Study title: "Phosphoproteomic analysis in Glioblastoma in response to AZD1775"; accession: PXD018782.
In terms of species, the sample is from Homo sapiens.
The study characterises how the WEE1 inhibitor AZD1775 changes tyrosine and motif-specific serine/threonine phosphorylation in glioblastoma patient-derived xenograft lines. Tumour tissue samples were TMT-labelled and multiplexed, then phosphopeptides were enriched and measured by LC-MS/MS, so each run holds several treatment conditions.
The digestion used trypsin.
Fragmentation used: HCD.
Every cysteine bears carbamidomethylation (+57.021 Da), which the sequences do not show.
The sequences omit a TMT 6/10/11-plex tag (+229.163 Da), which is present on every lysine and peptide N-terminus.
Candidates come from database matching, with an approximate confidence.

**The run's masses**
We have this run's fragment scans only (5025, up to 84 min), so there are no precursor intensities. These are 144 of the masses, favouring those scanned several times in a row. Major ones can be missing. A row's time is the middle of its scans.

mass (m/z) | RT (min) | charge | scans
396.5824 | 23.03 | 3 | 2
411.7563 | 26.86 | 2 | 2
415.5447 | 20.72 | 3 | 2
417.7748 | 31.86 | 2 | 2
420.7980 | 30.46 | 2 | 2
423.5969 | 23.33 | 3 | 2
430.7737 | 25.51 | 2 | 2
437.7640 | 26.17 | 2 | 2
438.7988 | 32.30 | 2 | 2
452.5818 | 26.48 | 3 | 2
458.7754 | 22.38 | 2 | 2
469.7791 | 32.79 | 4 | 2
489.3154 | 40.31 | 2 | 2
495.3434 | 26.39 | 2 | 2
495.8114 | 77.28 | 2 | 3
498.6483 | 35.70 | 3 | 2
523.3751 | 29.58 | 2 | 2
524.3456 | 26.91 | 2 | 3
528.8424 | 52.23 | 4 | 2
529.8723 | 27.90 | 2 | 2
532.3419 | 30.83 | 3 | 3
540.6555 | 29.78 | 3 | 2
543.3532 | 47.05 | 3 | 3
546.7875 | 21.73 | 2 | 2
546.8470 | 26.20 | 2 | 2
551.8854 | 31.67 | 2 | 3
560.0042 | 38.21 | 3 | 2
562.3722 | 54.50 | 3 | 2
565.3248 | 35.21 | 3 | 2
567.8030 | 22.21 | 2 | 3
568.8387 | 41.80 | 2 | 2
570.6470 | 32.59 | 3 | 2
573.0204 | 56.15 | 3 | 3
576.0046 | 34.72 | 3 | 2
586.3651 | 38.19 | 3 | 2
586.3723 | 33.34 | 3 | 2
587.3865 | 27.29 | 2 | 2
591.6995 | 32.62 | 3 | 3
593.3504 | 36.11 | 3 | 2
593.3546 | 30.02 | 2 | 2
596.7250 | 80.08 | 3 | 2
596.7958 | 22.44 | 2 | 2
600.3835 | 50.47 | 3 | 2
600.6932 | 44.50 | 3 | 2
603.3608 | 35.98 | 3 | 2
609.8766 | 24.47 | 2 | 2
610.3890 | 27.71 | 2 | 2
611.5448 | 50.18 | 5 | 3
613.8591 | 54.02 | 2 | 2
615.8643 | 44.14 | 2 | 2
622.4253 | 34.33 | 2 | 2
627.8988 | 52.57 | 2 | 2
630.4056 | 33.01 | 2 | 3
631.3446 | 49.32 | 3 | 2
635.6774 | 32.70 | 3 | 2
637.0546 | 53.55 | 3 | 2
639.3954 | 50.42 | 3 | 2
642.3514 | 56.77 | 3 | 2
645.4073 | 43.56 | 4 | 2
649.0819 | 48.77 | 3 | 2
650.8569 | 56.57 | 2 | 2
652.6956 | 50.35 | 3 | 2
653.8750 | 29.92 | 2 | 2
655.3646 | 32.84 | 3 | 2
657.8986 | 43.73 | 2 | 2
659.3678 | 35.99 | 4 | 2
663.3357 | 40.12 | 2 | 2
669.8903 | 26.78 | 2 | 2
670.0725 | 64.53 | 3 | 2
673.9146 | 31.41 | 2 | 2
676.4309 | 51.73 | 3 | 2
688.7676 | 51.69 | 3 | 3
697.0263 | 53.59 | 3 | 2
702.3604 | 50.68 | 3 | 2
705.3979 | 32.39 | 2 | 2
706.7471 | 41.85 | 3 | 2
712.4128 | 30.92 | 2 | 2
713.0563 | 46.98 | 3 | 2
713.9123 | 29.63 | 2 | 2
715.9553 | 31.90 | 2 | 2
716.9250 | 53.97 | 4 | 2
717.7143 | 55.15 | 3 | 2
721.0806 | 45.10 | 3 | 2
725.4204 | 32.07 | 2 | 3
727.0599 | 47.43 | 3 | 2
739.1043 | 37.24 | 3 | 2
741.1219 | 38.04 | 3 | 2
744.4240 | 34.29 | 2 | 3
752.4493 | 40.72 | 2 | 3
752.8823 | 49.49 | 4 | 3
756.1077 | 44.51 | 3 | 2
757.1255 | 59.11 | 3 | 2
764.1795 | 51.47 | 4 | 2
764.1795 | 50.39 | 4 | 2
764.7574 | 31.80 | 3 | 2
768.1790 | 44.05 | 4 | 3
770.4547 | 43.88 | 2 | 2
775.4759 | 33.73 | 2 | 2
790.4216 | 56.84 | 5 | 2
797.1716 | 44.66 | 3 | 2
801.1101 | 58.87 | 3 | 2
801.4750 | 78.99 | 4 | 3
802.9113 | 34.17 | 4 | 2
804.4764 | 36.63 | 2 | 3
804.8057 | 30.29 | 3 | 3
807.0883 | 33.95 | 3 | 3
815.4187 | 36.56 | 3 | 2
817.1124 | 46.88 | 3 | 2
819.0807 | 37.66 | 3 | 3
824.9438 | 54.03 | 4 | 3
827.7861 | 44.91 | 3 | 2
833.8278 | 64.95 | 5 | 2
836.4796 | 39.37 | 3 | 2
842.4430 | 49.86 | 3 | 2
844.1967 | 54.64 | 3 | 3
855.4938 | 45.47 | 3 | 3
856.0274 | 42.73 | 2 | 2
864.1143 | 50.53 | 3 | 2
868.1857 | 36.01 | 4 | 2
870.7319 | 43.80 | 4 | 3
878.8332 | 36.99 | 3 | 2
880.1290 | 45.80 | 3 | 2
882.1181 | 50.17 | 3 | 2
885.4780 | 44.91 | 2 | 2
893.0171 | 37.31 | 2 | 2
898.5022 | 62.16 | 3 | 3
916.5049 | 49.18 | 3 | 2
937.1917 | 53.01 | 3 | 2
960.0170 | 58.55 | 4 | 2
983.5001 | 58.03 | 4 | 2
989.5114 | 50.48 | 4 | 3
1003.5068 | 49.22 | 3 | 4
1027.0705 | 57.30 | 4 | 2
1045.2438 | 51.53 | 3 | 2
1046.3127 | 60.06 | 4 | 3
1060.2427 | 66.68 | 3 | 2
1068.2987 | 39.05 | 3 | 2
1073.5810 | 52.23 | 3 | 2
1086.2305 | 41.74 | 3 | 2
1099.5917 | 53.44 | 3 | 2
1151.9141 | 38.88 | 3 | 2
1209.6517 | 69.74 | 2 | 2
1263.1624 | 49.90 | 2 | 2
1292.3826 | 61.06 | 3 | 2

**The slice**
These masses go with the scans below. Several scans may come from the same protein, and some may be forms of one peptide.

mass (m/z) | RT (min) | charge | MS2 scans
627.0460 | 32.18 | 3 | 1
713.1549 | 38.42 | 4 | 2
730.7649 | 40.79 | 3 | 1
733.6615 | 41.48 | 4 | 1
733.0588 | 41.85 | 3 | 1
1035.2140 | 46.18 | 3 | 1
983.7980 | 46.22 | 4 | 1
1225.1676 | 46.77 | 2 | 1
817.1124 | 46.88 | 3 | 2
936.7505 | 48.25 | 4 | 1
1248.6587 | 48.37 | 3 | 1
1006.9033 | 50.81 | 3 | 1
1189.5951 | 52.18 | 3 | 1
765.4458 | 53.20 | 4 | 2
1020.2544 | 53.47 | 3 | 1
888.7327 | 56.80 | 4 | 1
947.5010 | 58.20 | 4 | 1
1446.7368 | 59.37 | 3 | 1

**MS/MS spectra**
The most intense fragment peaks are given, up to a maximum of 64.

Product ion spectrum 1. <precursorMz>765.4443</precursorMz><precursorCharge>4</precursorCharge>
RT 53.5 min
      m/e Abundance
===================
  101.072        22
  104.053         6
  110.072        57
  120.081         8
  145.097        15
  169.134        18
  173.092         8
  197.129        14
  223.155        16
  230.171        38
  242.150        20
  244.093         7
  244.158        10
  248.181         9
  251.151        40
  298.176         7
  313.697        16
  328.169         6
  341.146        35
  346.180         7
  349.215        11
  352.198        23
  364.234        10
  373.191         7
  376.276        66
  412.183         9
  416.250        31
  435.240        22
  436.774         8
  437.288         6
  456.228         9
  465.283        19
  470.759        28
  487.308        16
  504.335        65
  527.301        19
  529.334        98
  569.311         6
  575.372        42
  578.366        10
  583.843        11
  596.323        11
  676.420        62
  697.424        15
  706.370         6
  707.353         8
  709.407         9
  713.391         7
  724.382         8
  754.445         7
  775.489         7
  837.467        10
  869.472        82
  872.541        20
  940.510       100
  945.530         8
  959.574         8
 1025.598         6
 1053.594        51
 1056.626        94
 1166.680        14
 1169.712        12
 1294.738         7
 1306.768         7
Interpreted peaks: 101.07 is Imm-Q | 104.05 is Imm-M | 110.07 is Imm-H | 145.10 is TA-CO internal | 169.13 is PV-CO internal | 173.09 is TA internal | 197.13 is PV internal | 223.16 is IH-CO internal | 230.17 is intact tag | 242.15 is LQ internal | 244.09 is AGD internal | 244.16 is y2-NH3++ | 251.15 is IH internal | 298.18 is LPS internal | 328.17 is MIT-H2O internal | 341.15 is PAGD internal | 346.18 is MIT internal | 352.20 is TIH internal | 364.23 is IHL internal | 373.19 is LQM internal | 376.28 is y1 | 412.18 is PAGDA internal | 416.25 is b1 | 436.77 is y6++ | 465.28 is ITIH internal | 487.31 is y2-NH3 | 504.34 is y2 | 529.33 is b2 | 575.37 is y3 | 676.42 is y4 | 697.42 is b4 | 754.45 is b5 | 775.49 is y5 | 869.47 is b6 | 872.54 is y6 | 940.51 is b7 | 945.53 is b15++ | 959.57 is y7 | 1025.60 is a8 | 1053.59 is b8 | 1056.63 is y8 | 1166.68 is b9 | 1169.71 is y9 | 1294.74 is b10 | 1306.77 is y10
Peptide: WLPAGDALLQMITIHLPSPVTAQK - high, 99%

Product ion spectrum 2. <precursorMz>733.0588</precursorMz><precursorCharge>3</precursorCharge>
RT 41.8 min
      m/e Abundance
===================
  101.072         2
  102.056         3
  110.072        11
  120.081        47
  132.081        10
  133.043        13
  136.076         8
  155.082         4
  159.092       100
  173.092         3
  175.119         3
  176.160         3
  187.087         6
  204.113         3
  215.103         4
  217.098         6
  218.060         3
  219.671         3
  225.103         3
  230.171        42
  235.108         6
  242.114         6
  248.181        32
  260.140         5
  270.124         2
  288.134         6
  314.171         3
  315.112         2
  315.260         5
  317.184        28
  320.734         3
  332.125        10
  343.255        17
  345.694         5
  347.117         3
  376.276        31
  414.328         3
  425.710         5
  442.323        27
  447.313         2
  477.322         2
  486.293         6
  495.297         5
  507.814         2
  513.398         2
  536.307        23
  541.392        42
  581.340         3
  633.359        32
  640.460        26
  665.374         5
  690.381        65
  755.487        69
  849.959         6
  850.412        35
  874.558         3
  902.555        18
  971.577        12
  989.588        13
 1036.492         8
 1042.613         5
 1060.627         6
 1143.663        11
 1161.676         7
Interpreted peaks: 120.08 is Imm-F | 133.04 is Imm-C(cam) | 155.08 is GP internal | 159.09 is Imm-W | 173.09 is AT internal | 215.10 is VD internal | 217.10 is FS-H2O internal | 218.06 is CG internal | 230.17 is intact tag | 235.11 is FS internal | 260.14 is TW-CO internal | 270.12 is TW-H2O internal | 288.13 is TW internal | 314.17 is VVD internal | 315.11 is CGP internal | 315.26 is a1 | 317.18 is y3++ | 343.26 is b1 | 345.69 is y4++ | 347.12 is WC internal | 376.28 is y1 | 414.33 is a2 | 425.71 is y5++ | 442.32 is b2 | 513.40 is a3 | 536.31 is y2 | 541.39 is b3 | 633.36 is y3 | 640.46 is b4 | 690.38 is y4 | 755.49 is b5 | 850.41 is y5 | 874.56 is a6 | 902.56 is b6 | 971.58 is b7-H2O | 989.59 is b7 | 1036.49 is y6 | 1042.61 is b8-H2O | 1060.63 is b8 | 1143.66 is b9-H2O | 1161.68 is b9
Peptide: LVVVDFSATWCGPCK - high, 99%

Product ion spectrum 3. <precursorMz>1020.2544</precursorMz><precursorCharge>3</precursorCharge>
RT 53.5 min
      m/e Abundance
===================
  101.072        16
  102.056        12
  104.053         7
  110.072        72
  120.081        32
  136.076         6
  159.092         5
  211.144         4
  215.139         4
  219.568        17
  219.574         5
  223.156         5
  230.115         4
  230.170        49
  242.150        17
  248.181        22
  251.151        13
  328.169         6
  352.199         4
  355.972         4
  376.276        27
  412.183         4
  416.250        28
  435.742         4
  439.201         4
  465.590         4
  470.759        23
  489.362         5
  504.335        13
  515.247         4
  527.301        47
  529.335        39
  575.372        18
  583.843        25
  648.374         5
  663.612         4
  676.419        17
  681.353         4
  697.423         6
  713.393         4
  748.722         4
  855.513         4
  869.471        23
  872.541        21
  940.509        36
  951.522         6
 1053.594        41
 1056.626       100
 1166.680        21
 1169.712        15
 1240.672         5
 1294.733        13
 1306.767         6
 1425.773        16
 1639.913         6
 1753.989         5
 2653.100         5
The same neutral mass as scan 1, at another charge and at about the same time. The peaks in common include scan 1's y1, y2, y3, y4, y6, y8, y9 and y10.
Interpreted peaks: 101.07 is Imm-Q | 104.05 is Imm-M | 110.07 is Imm-H | 159.09 is Imm-W | 211.14 is LP internal | 215.14 is IT internal | 223.16 is IH-CO internal | 230.17 is intact tag | 242.15 is LQ internal | 251.15 is IH internal | 352.20 is TIH internal | 376.28 is y1 | 412.18 is PAGDA internal | 416.25 is b1 | 504.34 is y2 | 529.34 is b2 | 575.37 is y3 | 676.42 is y4 | 697.42 is b4 | 855.51 is y6-NH3 | 869.47 is b6 | 872.54 is y6 | 940.51 is b7 | 1053.59 is b8 | 1056.63 is y8 | 1166.68 is b9 | 1169.71 is y9 | 1294.73 is b10 | 1306.77 is y10 | 1425.77 is b11 | 1639.91 is b13
Peptide: WLPAGDALLQMITIHLPSPVTAQK - high, 99%

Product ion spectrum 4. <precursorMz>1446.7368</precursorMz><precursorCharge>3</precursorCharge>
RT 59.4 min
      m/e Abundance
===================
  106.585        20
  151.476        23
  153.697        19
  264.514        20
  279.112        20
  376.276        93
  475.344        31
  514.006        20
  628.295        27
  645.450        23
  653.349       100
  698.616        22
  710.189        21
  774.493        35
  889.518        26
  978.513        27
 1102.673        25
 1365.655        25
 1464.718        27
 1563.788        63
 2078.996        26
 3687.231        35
Interpreted peaks: 376.28 is y1 | 475.34 is y2 | 628.30 is PSDTNI internal | 645.45 is y4 | 653.35 is b3 | 774.49 is y5 | 889.52 is y6 | 978.51 is b6 | 1365.66 is b10 | 1464.72 is b11 | 1563.79 is b12
Peptide: EFFPLDESGNVVPSDTNILDTWAAMEELVDEGLVK - fairly high, 90%

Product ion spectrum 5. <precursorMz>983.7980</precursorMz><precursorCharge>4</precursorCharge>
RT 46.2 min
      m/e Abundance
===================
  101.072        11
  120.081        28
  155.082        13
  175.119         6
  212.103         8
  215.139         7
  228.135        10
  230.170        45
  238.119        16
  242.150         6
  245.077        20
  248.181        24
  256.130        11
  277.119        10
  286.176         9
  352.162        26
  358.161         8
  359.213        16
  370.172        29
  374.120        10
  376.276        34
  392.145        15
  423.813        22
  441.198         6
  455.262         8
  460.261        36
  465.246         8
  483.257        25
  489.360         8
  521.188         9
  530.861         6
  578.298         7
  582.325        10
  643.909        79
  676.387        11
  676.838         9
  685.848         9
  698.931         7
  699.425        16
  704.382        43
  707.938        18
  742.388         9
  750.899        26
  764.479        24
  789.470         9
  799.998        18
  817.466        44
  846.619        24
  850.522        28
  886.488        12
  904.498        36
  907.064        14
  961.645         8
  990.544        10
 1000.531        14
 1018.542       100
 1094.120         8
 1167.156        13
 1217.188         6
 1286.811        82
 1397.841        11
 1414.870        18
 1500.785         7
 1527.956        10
Interpreted peaks: 101.07 is Imm-Q | 120.08 is Imm-F | 155.08 is PG internal | 212.10 is NP internal | 215.14 is IT internal | 228.14 is NL internal | 230.17 is intact tag | 238.12 is PGT-H2O internal | 242.15 is LQ internal | 245.08 is ED internal | 256.13 is PGT internal | 277.12 is FE internal | 286.18 is ITA internal | 358.16 is DEI internal | 359.21 is b1 | 370.17 is NPGT internal | 374.12 is EDE internal | 376.28 is y1 | 392.15 is FED internal | 423.81 is y3++ | 441.20 is PEVD internal | 460.26 is b2 | 483.26 is PGTNL internal | 489.36 is y2 | 521.19 is FEDE internal | 530.86 is y5++ | 582.33 is PGTNLV internal | 643.91 is y7++ | 676.39 is a4 | 698.93 is y8-H2O++ | 699.43 is y8-NH3++ | 704.38 is b4 | 707.94 is y8++ | 764.48 is y9++ | 789.47 is a5 | 800.00 is y10++ | 817.47 is b5 | 846.62 is y3 | 850.52 is y11++ | 886.49 is b6-H2O | 904.50 is b6 | 907.06 is y12++ | 961.65 is y4 | 990.54 is a7 | 1000.53 is b7-H2O | 1018.54 is b7 | 1167.16 is y16++ | 1286.81 is y7 | 1397.84 is y8-NH3 | 1414.87 is y8 | 1500.79 is b12 | 1527.96 is y9
Peptide: ETPFLSNPGTNLVFEDEITALQPEVDKLK - high, 99%

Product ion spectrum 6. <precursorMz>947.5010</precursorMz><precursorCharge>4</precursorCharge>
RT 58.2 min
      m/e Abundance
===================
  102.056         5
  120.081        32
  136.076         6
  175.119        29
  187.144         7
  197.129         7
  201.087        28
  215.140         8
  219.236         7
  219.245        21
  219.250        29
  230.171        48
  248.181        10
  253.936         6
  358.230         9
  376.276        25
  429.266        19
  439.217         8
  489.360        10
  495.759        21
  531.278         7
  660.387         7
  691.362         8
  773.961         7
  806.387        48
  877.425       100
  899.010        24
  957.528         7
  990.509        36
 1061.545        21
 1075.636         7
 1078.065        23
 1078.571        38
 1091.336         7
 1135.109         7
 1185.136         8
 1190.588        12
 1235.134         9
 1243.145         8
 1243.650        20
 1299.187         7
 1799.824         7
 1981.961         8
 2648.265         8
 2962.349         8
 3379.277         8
Interpreted peaks: 102.06 is Imm-E | 120.08 is Imm-F | 136.08 is Imm-Y | 175.12 is y1 | 187.14 is TL-CO internal | 197.13 is TL-H2O internal | 201.09 is AE internal | 215.14 is TL internal | 230.17 is intact tag | 358.23 is b1 | 429.27 is b2 | 660.39 is y5 | 691.36 is b4 | 773.96 is y11++ | 806.39 is b5 | 877.43 is b6 | 899.01 is y13++ | 990.51 is b7 | 1061.55 is b8 | 1078.07 is y16++ | 1078.57 is y16++ 13C | 1185.14 is y18++ | 1190.59 is b9 | 1299.19 is y20++
Peptide: QAFDDAIAELDTLNEDSYKDSTLIMQLLR - high, 99%

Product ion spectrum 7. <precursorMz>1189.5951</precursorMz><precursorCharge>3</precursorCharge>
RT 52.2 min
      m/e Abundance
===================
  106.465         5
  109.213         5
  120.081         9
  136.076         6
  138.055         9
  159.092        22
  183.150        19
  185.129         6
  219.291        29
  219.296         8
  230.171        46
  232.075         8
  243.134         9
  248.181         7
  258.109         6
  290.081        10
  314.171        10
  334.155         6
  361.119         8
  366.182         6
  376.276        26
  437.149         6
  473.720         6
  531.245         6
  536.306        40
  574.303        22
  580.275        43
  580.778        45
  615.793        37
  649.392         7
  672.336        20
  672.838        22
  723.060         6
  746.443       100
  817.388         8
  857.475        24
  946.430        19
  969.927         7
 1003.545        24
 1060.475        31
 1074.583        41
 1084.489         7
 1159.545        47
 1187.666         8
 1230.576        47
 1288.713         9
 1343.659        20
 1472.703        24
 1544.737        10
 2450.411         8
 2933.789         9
Interpreted peaks: 120.08 is Imm-F | 159.09 is Imm-W | 185.13 is AL internal | 230.17 is intact tag | 232.08 is AC internal | 243.13 is LE internal | 258.11 is EQ internal | 290.08 is CE internal | 314.17 is ALE internal | 334.16 is FW internal | 361.12 is EAC internal | 376.28 is y1 | 437.15 is CEF internal | 536.31 is y2 | 574.30 is b3 | 649.39 is y3 | 746.44 is y4 | 817.39 is b5 | 857.48 is y5-NH3 | 946.43 is b6 | 1003.55 is y6 | 1060.48 is b7 | 1074.58 is y7 | 1159.55 is b8 | 1187.67 is y8 | 1230.58 is b9 | 1288.71 is y9 | 1343.66 is b10 | 1472.70 is b11
Peptide: TQDQDENVALEACEFWLTLAEQPICK - high, 99%

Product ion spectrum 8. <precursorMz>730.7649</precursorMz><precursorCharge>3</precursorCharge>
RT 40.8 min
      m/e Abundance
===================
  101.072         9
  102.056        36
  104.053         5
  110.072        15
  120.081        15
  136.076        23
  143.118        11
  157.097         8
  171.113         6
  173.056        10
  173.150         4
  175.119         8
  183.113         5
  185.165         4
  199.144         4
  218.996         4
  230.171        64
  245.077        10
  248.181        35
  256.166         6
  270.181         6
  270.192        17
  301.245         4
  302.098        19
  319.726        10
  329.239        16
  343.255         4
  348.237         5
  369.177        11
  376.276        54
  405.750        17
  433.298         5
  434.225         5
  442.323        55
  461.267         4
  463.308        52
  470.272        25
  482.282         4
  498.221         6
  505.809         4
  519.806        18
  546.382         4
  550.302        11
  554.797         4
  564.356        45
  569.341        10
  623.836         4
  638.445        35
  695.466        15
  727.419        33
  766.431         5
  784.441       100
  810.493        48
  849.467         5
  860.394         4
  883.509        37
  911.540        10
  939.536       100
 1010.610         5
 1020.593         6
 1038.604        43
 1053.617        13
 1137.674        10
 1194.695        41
Interpreted peaks: 102.06 is Imm-E | 136.08 is Imm-Y | 143.12 is GI-CO internal | 157.10 is VG internal | 171.11 is GI internal | 173.06 is GD internal | 199.14 is VV internal | 230.17 is intact tag | 245.08 is DE internal | 256.17 is VVG internal | 270.18 is VGI internal | 301.25 is a1 | 302.10 is GDE internal | 329.24 is b1 | 369.18 is PVGD internal | 376.28 is y1 | 442.32 is b2 | 463.31 is y2 | 498.22 is PVGDE internal | 564.36 is y3 | 638.45 is b4 | 695.47 is b5 | 727.42 is y4 | 766.43 is y5-H2O | 784.44 is y5 | 810.49 is b6 | 883.51 is y6 | 911.54 is a7 | 939.54 is b7 | 1010.61 is a8 | 1020.59 is b8-H2O | 1038.60 is b8 | 1053.62 is y8 | 1137.67 is b9 | 1194.70 is b10
Peptide: VLPVGDEVVGIVGYTSK - high, 99%

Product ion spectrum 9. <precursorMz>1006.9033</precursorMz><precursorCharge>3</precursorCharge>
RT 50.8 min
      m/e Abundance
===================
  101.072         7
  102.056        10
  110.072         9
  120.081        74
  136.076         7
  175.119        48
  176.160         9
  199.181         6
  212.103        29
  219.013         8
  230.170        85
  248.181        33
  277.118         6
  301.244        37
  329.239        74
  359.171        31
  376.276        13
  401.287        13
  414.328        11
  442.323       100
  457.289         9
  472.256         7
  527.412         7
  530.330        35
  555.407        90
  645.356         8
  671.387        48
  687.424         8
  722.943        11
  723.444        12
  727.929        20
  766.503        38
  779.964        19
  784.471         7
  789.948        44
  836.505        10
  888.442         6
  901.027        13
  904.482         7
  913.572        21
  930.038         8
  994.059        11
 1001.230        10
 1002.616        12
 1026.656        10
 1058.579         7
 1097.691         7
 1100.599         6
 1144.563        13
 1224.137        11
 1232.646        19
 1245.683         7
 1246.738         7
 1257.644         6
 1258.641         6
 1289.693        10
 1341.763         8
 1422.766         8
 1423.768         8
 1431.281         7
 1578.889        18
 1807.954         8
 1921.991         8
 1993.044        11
Interpreted peaks: 101.07 is Imm-Q | 102.06 is Imm-E | 120.08 is Imm-F | 175.12 is y1 | 212.10 is PN internal | 230.17 is intact tag | 301.24 is a1 | 329.24 is b1 | 359.17 is PNF internal | 401.29 is y3 | 414.33 is a2 | 442.32 is b2 | 472.26 is LPNF internal | 527.41 is a3 | 530.33 is y4 | 555.41 is b3 | 645.36 is y5 | 766.50 is b5 | 789.95 is y11++ | 904.48 is y14++ | 913.57 is b6 | 1001.23 is prec-NH3+++ | 1002.62 is y6 | 1026.66 is b7 | 1097.69 is b8 | 1224.14 is y20-NH3++ | 1232.65 is y20++ | 1246.74 is y8 | 1423.77 is b12-NH3 | 1578.89 is y11 | 1807.95 is y14 | 1921.99 is y15 | 1993.04 is y16
Peptide: VILPNFLANGGDGFQMIKDELLR - high, 99%

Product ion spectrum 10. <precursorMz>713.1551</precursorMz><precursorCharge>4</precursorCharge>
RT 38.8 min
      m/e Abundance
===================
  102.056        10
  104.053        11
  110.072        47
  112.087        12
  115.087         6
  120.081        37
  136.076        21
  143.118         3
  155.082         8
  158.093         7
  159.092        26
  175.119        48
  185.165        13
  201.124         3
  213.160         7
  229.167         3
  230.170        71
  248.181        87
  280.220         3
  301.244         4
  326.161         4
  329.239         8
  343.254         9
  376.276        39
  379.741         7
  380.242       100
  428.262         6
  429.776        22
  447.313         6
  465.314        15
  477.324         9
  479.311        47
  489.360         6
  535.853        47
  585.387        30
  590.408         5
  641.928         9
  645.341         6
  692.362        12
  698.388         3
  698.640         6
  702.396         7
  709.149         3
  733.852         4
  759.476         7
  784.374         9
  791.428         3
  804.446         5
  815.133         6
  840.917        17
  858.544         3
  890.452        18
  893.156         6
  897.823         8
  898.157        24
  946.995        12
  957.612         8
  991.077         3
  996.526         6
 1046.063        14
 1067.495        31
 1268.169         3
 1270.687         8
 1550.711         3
Interpreted peaks: 104.05 is Imm-M | 112.09 is Imm-R-NH3 | 120.08 is Imm-F | 155.08 is PG internal | 158.09 is y1-NH3 | 159.09 is Imm-W | 175.12 is y1 | 185.17 is VI-CO internal | 213.16 is VI internal | 230.17 is intact tag | 380.24 is b3++ | 429.78 is b4++ | 479.31 is b5++ | 535.85 is b6++ | 585.39 is b7++ | 641.93 is b8++ | 733.85 is y13++ | 759.48 is b3 | 784.37 is y14++ | 815.13 is b19+++ | 840.92 is y15++ | 858.54 is b4 | 890.45 is y16++ | 947.00 is y17++ | 957.61 is b5 | 996.53 is y18++ | 1046.06 is y19++ | 1067.50 is y10 | 1550.71 is y14-NH3
Peptide: KGDVVIVLTGWRPGSGFTNTMR - fairly high, 90%

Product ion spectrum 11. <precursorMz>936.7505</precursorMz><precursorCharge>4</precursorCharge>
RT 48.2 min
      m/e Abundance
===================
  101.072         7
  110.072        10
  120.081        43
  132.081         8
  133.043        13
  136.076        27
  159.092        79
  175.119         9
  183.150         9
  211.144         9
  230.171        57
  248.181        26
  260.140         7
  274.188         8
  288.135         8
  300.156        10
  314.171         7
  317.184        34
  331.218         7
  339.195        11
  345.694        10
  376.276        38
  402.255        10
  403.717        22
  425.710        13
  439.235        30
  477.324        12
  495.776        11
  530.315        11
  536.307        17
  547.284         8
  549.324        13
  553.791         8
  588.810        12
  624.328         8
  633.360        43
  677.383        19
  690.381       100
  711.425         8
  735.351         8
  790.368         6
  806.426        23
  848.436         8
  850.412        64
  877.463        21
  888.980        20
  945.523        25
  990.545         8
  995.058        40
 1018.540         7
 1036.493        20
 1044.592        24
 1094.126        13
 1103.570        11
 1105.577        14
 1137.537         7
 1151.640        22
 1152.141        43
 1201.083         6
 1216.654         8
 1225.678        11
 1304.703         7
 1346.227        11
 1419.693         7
Relative to scan 2, this peptide measures about 1546.82 Da heavier. The peaks in common include that scan's y2, y3, y3++, y4, y4++, y5, y5++ and y6.
Interpreted peaks: 101.07 is Imm-Q | 120.08 is Imm-F | 133.04 is Imm-C(cam) | 159.09 is Imm-W | 230.17 is intact tag | 260.14 is TW-CO internal | 288.14 is TW internal | 300.16 is ALD internal | 314.17 is EAL internal | 317.18 is y3++ | 331.22 is b1 | 345.69 is y4++ | 376.28 is y1 | 402.26 is b2 | 425.71 is y5++ | 530.32 is GDK internal | 536.31 is y2 | 549.32 is b3 | 633.36 is y3 | 677.38 is b4 | 690.38 is y4 | 806.43 is b5 | 850.41 is y5 | 877.46 is b6 | 888.98 is b13++ | 945.52 is b14++ | 990.55 is b7 | 995.06 is b15++ | 1036.49 is y6 | 1044.59 is b16++ | 1094.13 is b17++ | 1105.58 is b8 | 1137.54 is y7 | 1151.64 is b18++ | 1152.14 is b18++ 13C | 1216.65 is b19-NH3++ | 1346.23 is b22-NH3++ | 1419.69 is b12
Peptide: TAFQEALDAAGDKLVVVDFSATWCGPCK - fairly high, 90%

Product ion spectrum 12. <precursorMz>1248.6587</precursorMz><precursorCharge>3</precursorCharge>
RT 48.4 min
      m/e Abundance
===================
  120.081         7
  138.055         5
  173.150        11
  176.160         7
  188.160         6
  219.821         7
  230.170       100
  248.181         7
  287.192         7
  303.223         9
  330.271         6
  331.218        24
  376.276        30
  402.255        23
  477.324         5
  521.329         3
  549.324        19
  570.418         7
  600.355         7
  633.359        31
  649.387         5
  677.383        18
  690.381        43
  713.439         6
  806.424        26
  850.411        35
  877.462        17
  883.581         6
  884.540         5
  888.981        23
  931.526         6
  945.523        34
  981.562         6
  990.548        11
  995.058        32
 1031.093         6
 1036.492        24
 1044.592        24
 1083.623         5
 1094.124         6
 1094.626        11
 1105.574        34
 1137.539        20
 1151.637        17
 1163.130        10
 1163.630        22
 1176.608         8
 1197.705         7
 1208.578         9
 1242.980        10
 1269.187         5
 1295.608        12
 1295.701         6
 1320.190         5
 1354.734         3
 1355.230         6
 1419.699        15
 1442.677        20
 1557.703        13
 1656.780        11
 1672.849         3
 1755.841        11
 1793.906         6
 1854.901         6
The same neutral mass as scan 11, at another charge and at about the same time. The peaks in common include scan 11's b17++, b18++, y1, y3, y4, y5, y6 and y7.
Interpreted peaks: 120.08 is Imm-F | 230.17 is intact tag | 303.22 is a1 | 331.22 is b1 | 376.28 is y1 | 402.26 is b2 | 521.33 is a3 | 549.32 is b3 | 570.42 is KLV internal | 633.36 is y3 | 649.39 is a4 | 677.38 is b4 | 690.38 is y4 | 806.42 is b5 | 850.41 is y5 | 877.46 is b6 | 888.98 is b13++ | 945.52 is b14++ | 990.55 is b7 | 995.06 is b15++ | 1036.49 is y6 | 1044.59 is b16++ | 1094.12 is b17++ | 1094.63 is b17++ 13C | 1105.57 is b8 | 1137.54 is y7 | 1151.64 is b18++ | 1163.13 is y16++ | 1163.63 is y16++ 13C | 1176.61 is b9 | 1208.58 is y8 | 1242.98 is prec-NH3+++ | 1295.61 is y9 | 1295.70 is b21-NH3++ | 1320.19 is y20++ | 1354.73 is b22++ | 1355.23 is b22++ 13C | 1419.70 is b12 | 1442.68 is y10 | 1557.70 is y11 | 1656.78 is y12 | 1755.84 is y13 | 1854.90 is y14
Peptide: TAFQEALDAAGDKLVVVDFSATWCGPCK - high, 99%

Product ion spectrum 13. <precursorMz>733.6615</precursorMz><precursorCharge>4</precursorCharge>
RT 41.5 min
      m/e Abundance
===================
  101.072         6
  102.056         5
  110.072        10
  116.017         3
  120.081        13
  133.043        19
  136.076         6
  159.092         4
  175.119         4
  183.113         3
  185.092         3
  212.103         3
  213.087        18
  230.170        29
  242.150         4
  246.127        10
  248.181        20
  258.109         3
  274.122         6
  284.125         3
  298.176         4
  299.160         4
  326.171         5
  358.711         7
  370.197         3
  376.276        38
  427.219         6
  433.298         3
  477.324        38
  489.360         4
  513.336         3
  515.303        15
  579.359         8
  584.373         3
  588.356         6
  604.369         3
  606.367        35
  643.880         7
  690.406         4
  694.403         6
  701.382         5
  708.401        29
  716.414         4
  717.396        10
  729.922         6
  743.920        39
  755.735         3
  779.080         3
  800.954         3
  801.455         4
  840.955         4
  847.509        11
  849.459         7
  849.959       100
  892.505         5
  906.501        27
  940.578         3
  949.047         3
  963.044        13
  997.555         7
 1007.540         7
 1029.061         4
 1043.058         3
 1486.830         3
Interpreted peaks: 101.07 is Imm-Q | 102.06 is Imm-E | 133.04 is Imm-C(cam) | 159.09 is Imm-W | 185.09 is PD-CO internal | 213.09 is PD internal | 230.17 is intact tag | 242.15 is LQ internal | 246.13 is LC-CO internal | 258.11 is QE internal | 274.12 is LC internal | 284.13 is APD internal | 326.17 is PDI internal | 358.71 is y4-H2O++ | 376.28 is y1 | 477.32 is y2 | 515.30 is b3 | 579.36 is b6++ | 588.36 is y3-H2O | 606.37 is y3 | 643.88 is b7++ | 701.38 is b4 | 708.40 is b8++ | 716.41 is y4-H2O | 717.40 is y4-NH3 | 743.92 is b9++ | 840.96 is b11-H2O++ | 847.51 is y5 | 849.96 is b11++ | 906.50 is b12++ | 963.04 is b13++ | 1007.54 is y6 | 1043.06 is b14++ | 1486.83 is b9
Peptide: GLDWVKEEAPDILCLQETK - high, 99%

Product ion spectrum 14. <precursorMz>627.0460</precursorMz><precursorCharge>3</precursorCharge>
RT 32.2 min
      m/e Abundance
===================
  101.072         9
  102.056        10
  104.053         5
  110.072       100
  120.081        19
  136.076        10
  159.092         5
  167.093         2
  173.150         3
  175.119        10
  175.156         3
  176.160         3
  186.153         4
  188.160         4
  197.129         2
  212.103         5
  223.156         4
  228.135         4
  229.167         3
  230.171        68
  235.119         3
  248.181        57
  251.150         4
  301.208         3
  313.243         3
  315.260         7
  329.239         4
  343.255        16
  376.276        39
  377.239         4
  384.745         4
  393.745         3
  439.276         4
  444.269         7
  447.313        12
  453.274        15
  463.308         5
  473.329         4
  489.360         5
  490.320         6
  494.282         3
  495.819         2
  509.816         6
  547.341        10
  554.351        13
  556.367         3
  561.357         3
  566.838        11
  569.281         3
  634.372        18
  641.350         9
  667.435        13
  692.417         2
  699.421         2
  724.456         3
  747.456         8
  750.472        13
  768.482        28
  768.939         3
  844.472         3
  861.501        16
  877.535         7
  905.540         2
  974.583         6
Interpreted peaks: 110.07 is Imm-H | 212.10 is PN internal | 223.16 is HL-CO internal | 228.14 is NL internal | 230.17 is intact tag | 251.15 is HL internal | 315.26 is a1 | 343.26 is b1 | 376.28 is y1 | 444.27 is b6-H2O++ | 453.27 is b6++ | 490.32 is y2 | 509.82 is b7++ | 547.34 is y3 | 554.35 is b3 | 566.84 is b8++ | 634.37 is y4 | 667.44 is b4 | 747.46 is y5 | 750.47 is b5-H2O | 768.48 is b5 | 768.94 is y12++ | 844.47 is y6-NH3 | 861.50 is y6 | 905.54 is b6 | 974.58 is y7
Peptide: LPNLTHLNLSGNK - high, 99%

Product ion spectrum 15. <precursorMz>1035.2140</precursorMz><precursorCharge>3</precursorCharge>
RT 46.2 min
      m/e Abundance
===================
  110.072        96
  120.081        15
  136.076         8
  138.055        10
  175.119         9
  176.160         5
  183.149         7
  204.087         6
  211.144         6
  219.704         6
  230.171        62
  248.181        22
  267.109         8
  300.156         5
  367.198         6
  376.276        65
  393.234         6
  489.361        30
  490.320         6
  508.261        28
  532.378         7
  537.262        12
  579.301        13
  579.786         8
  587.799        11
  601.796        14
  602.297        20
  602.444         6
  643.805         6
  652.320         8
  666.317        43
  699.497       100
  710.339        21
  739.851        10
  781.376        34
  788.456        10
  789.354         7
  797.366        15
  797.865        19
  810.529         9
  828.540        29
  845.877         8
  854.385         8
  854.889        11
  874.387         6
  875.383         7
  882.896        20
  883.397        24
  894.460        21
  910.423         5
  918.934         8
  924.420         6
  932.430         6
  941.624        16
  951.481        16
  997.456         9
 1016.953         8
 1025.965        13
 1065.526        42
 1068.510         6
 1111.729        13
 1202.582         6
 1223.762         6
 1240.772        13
Interpreted peaks: 110.07 is Imm-H | 120.08 is Imm-F | 136.08 is Imm-Y | 183.15 is PL-CO internal | 211.14 is PL internal | 230.17 is intact tag | 267.11 is HE internal | 300.16 is EGL internal | 376.28 is y1 | 393.23 is b1 | 489.36 is y2 | 508.26 is b2 | 579.30 is b3 | 601.80 is b9++ | 602.30 is b9++ 13C | 602.44 is y3 | 666.32 is b10++ | 699.50 is y4 | 710.34 is b4 | 739.85 is b11++ | 781.38 is b5 | 797.37 is b12++ | 797.87 is b12++ 13C | 810.53 is y5-H2O | 828.54 is y5 | 845.88 is b13-NH3++ | 854.39 is b13++ | 854.89 is b13++ 13C | 874.39 is b14-NH3++ | 882.90 is b14++ | 883.40 is b14++ 13C | 894.46 is b6 | 932.43 is b15++ | 941.62 is y6 | 951.48 is b7 | 1016.95 is b17-NH3++ | 1065.53 is b8 | 1111.73 is y8 | 1202.58 is b9 | 1240.77 is y9
Peptide: YDAMALGNHEFDNGVEGLIEPLLK - high, 99%

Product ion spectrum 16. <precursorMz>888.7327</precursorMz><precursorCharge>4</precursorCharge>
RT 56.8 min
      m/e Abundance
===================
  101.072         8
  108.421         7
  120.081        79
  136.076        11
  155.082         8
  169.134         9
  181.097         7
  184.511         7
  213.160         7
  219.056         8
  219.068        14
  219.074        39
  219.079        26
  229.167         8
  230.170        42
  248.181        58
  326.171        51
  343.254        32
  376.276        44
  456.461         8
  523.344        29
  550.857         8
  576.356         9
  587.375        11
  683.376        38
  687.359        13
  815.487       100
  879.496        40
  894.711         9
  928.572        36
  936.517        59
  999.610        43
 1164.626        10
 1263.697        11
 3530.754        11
Interpreted peaks: 101.07 is Imm-Q | 120.08 is Imm-F | 155.08 is GP internal | 230.17 is intact tag | 326.17 is PLD internal | 343.25 is b1 | 376.28 is y1 | 523.34 is y2 | 587.38 is b3 | 683.38 is y3 | 815.49 is b5 | 879.50 is y5 | 928.57 is b6 | 936.52 is y6 | 999.61 is b7 | 1164.63 is y8 | 1263.70 is y9
Peptide: LPFLDIAPLDIGGADQEFFVDIGPVCFK - fairly high, 90%

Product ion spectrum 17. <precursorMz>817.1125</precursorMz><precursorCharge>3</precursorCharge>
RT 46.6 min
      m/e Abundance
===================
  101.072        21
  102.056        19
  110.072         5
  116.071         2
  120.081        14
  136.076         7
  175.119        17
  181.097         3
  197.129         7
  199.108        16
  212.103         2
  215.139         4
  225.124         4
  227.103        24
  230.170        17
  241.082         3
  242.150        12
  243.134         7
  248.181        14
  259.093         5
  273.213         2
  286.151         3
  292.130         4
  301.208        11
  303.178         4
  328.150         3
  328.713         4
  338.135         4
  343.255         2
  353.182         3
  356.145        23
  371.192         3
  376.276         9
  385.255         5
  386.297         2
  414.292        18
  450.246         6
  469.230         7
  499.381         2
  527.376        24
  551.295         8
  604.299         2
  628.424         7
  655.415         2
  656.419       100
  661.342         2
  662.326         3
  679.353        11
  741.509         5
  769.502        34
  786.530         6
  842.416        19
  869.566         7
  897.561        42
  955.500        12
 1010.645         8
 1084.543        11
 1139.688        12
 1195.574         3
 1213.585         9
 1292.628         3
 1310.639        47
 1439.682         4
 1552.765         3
Interpreted peaks: 101.07 is Imm-Q | 102.06 is Imm-E | 120.08 is Imm-F | 136.08 is Imm-Y | 175.12 is y1 | 199.11 is EP-CO internal | 215.14 is LE-CO internal | 225.12 is LE-H2O internal | 227.10 is EP internal | 230.17 is intact tag | 241.08 is EE-H2O internal | 242.15 is LQ internal | 243.13 is LE internal | 259.09 is EE internal | 273.21 is a1 | 286.15 is y2-NH3 | 292.13 is YQ internal | 301.21 is b1 | 303.18 is y2 | 338.14 is EPE-H2O internal | 353.18 is ELQ-H2O internal | 356.15 is EPE internal | 371.19 is ELQ internal | 386.30 is a2 | 414.29 is b2 | 450.25 is y3 | 469.23 is LEPE internal | 499.38 is a3 | 527.38 is b3 | 551.30 is y4 | 628.42 is a4 | 656.42 is b4 | 661.34 is y5-H2O | 662.33 is y5-NH3 | 679.35 is y5 | 741.51 is a5 | 769.50 is b5 | 842.42 is y6 | 869.57 is a6 | 897.56 is b6 | 955.50 is y7 | 1010.65 is b7 | 1084.54 is y8 | 1139.69 is b8 | 1195.57 is y9-H2O | 1213.59 is y9 | 1292.63 is y10-H2O | 1310.64 is y10 | 1439.68 is y11 | 1552.77 is y12
Peptide: ALLELQLEPEELYQTFQR - high, 99%

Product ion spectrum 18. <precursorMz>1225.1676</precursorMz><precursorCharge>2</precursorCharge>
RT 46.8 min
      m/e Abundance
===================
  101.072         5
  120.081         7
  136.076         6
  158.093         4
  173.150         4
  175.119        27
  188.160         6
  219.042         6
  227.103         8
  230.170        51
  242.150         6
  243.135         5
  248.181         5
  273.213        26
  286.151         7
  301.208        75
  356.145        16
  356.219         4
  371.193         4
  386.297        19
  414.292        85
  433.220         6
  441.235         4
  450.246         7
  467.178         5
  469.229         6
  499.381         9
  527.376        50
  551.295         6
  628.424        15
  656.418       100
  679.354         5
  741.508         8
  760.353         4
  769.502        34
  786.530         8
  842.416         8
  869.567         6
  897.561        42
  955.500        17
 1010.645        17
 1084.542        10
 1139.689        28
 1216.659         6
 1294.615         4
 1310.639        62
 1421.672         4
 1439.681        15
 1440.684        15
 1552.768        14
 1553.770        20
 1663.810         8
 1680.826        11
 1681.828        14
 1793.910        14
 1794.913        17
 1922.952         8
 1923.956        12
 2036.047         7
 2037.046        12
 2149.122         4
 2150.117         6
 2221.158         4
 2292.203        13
Same neutral mass as scan 17, in a different charge state and at about the same time. Recurring here: that scan's y4, y5, y6, y7, y8, y10, y11 and y12.
Interpreted peaks: 101.07 is Imm-Q | 120.08 is Imm-F | 136.08 is Imm-Y | 158.09 is y1-NH3 | 175.12 is y1 | 227.10 is EP internal | 230.17 is intact tag | 242.15 is LQ internal | 243.14 is LE internal | 273.21 is a1 | 286.15 is y2-NH3 | 301.21 is b1 | 356.15 is EPE internal | 356.22 is LLE internal | 371.19 is ELQ internal | 386.30 is a2 | 414.29 is b2 | 433.22 is y3-NH3 | 450.25 is y3 | 469.23 is LEPE internal | 499.38 is a3 | 527.38 is b3 | 551.30 is y4 | 628.42 is a4 | 656.42 is b4 | 679.35 is y5 | 741.51 is a5 | 760.35 is PEELYQ internal | 769.50 is b5 | 842.42 is y6 | 869.57 is a6 | 897.56 is b6 | 955.50 is y7 | 1010.65 is b7 | 1084.54 is y8 | 1139.69 is b8 | 1216.66 is prec-NH3++ | 1310.64 is y10 | 1421.67 is y11-H2O | 1439.68 is y11 | 1440.68 is y11 13C | 1552.77 is y12 | 1553.77 is y12 13C | 1663.81 is y13-NH3 | 1680.83 is y13 | 1681.83 is y13 13C | 1793.91 is y14 | 1794.91 is y14 13C | 1922.95 is y15 | 1923.96 is y15 13C | 2036.05 is y16 | 2037.05 is y16 13C | 2149.12 is y17 | 2150.12 is y17 13C
Peptide: ALLELQLEPEELYQTFQR - high, 99%

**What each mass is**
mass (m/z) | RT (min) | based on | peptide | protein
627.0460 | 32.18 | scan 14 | LPNLTHLNLSGNK | ANP32B
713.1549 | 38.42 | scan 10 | KGDVVIVLTGWRPGSGFTNTMR | PKM
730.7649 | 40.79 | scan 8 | VLPVGDEVVGIVGYTSK | NT5E
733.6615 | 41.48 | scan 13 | GLDWVKEEAPDILCLQETK | APEX1
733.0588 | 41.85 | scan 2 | LVVVDFSATWCGPCK | TXN
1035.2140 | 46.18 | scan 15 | YDAMALGNHEFDNGVEGLIEPLLK | NT5E
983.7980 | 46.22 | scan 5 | ETPFLSNPGTNLVFEDEITALQPEVDKLK | NT5E
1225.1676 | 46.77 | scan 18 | ALLELQLEPEELYQTFQR | EEF2
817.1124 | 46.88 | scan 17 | ALLELQLEPEELYQTFQR | EEF2
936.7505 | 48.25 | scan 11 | TAFQEALDAAGDKLVVVDFSATWCGPCK | TXN
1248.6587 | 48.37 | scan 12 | TAFQEALDAAGDKLVVVDFSATWCGPCK | TXN
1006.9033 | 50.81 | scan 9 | VILPNFLANGGDGFQMIKDELLR | NT5E
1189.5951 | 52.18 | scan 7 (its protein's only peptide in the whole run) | TQDQDENVALEACEFWLTLAEQPICK | TNPO1 (rests on one peptide)
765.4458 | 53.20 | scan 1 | WLPAGDALLQMITIHLPSPVTAQK | EEF2
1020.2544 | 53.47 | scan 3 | WLPAGDALLQMITIHLPSPVTAQK | EEF2
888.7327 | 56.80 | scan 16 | LPFLDIAPLDIGGADQEFFVDIGPVCFK | COL1A2
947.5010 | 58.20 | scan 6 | QAFDDAIAELDTLNEDSYKDSTLIMQLLR | YWHAH
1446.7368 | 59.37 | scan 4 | EFFPLDESGNVVPSDTNILDTWAAMEELVDEGLVK | AKR1B1

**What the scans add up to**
- Scans 1, 3, 17 and 18: 2 peptides of Elongation factor 2 (EEF2, P13639). These scans cover residues 163-180 and 343-366 of its 858 residues.
- Scans 2, 11 and 12: 2 peptides of Thioredoxin (TXN, P10599). These scans cover residues 9-36 of its 105 residues.
- Scans 5, 8, 9 and 15: 4 peptides of 5'-nucleotidase (NT5E, P21589). These scans cover residues 110-133, 163-208 and 495-517 of its 574 residues.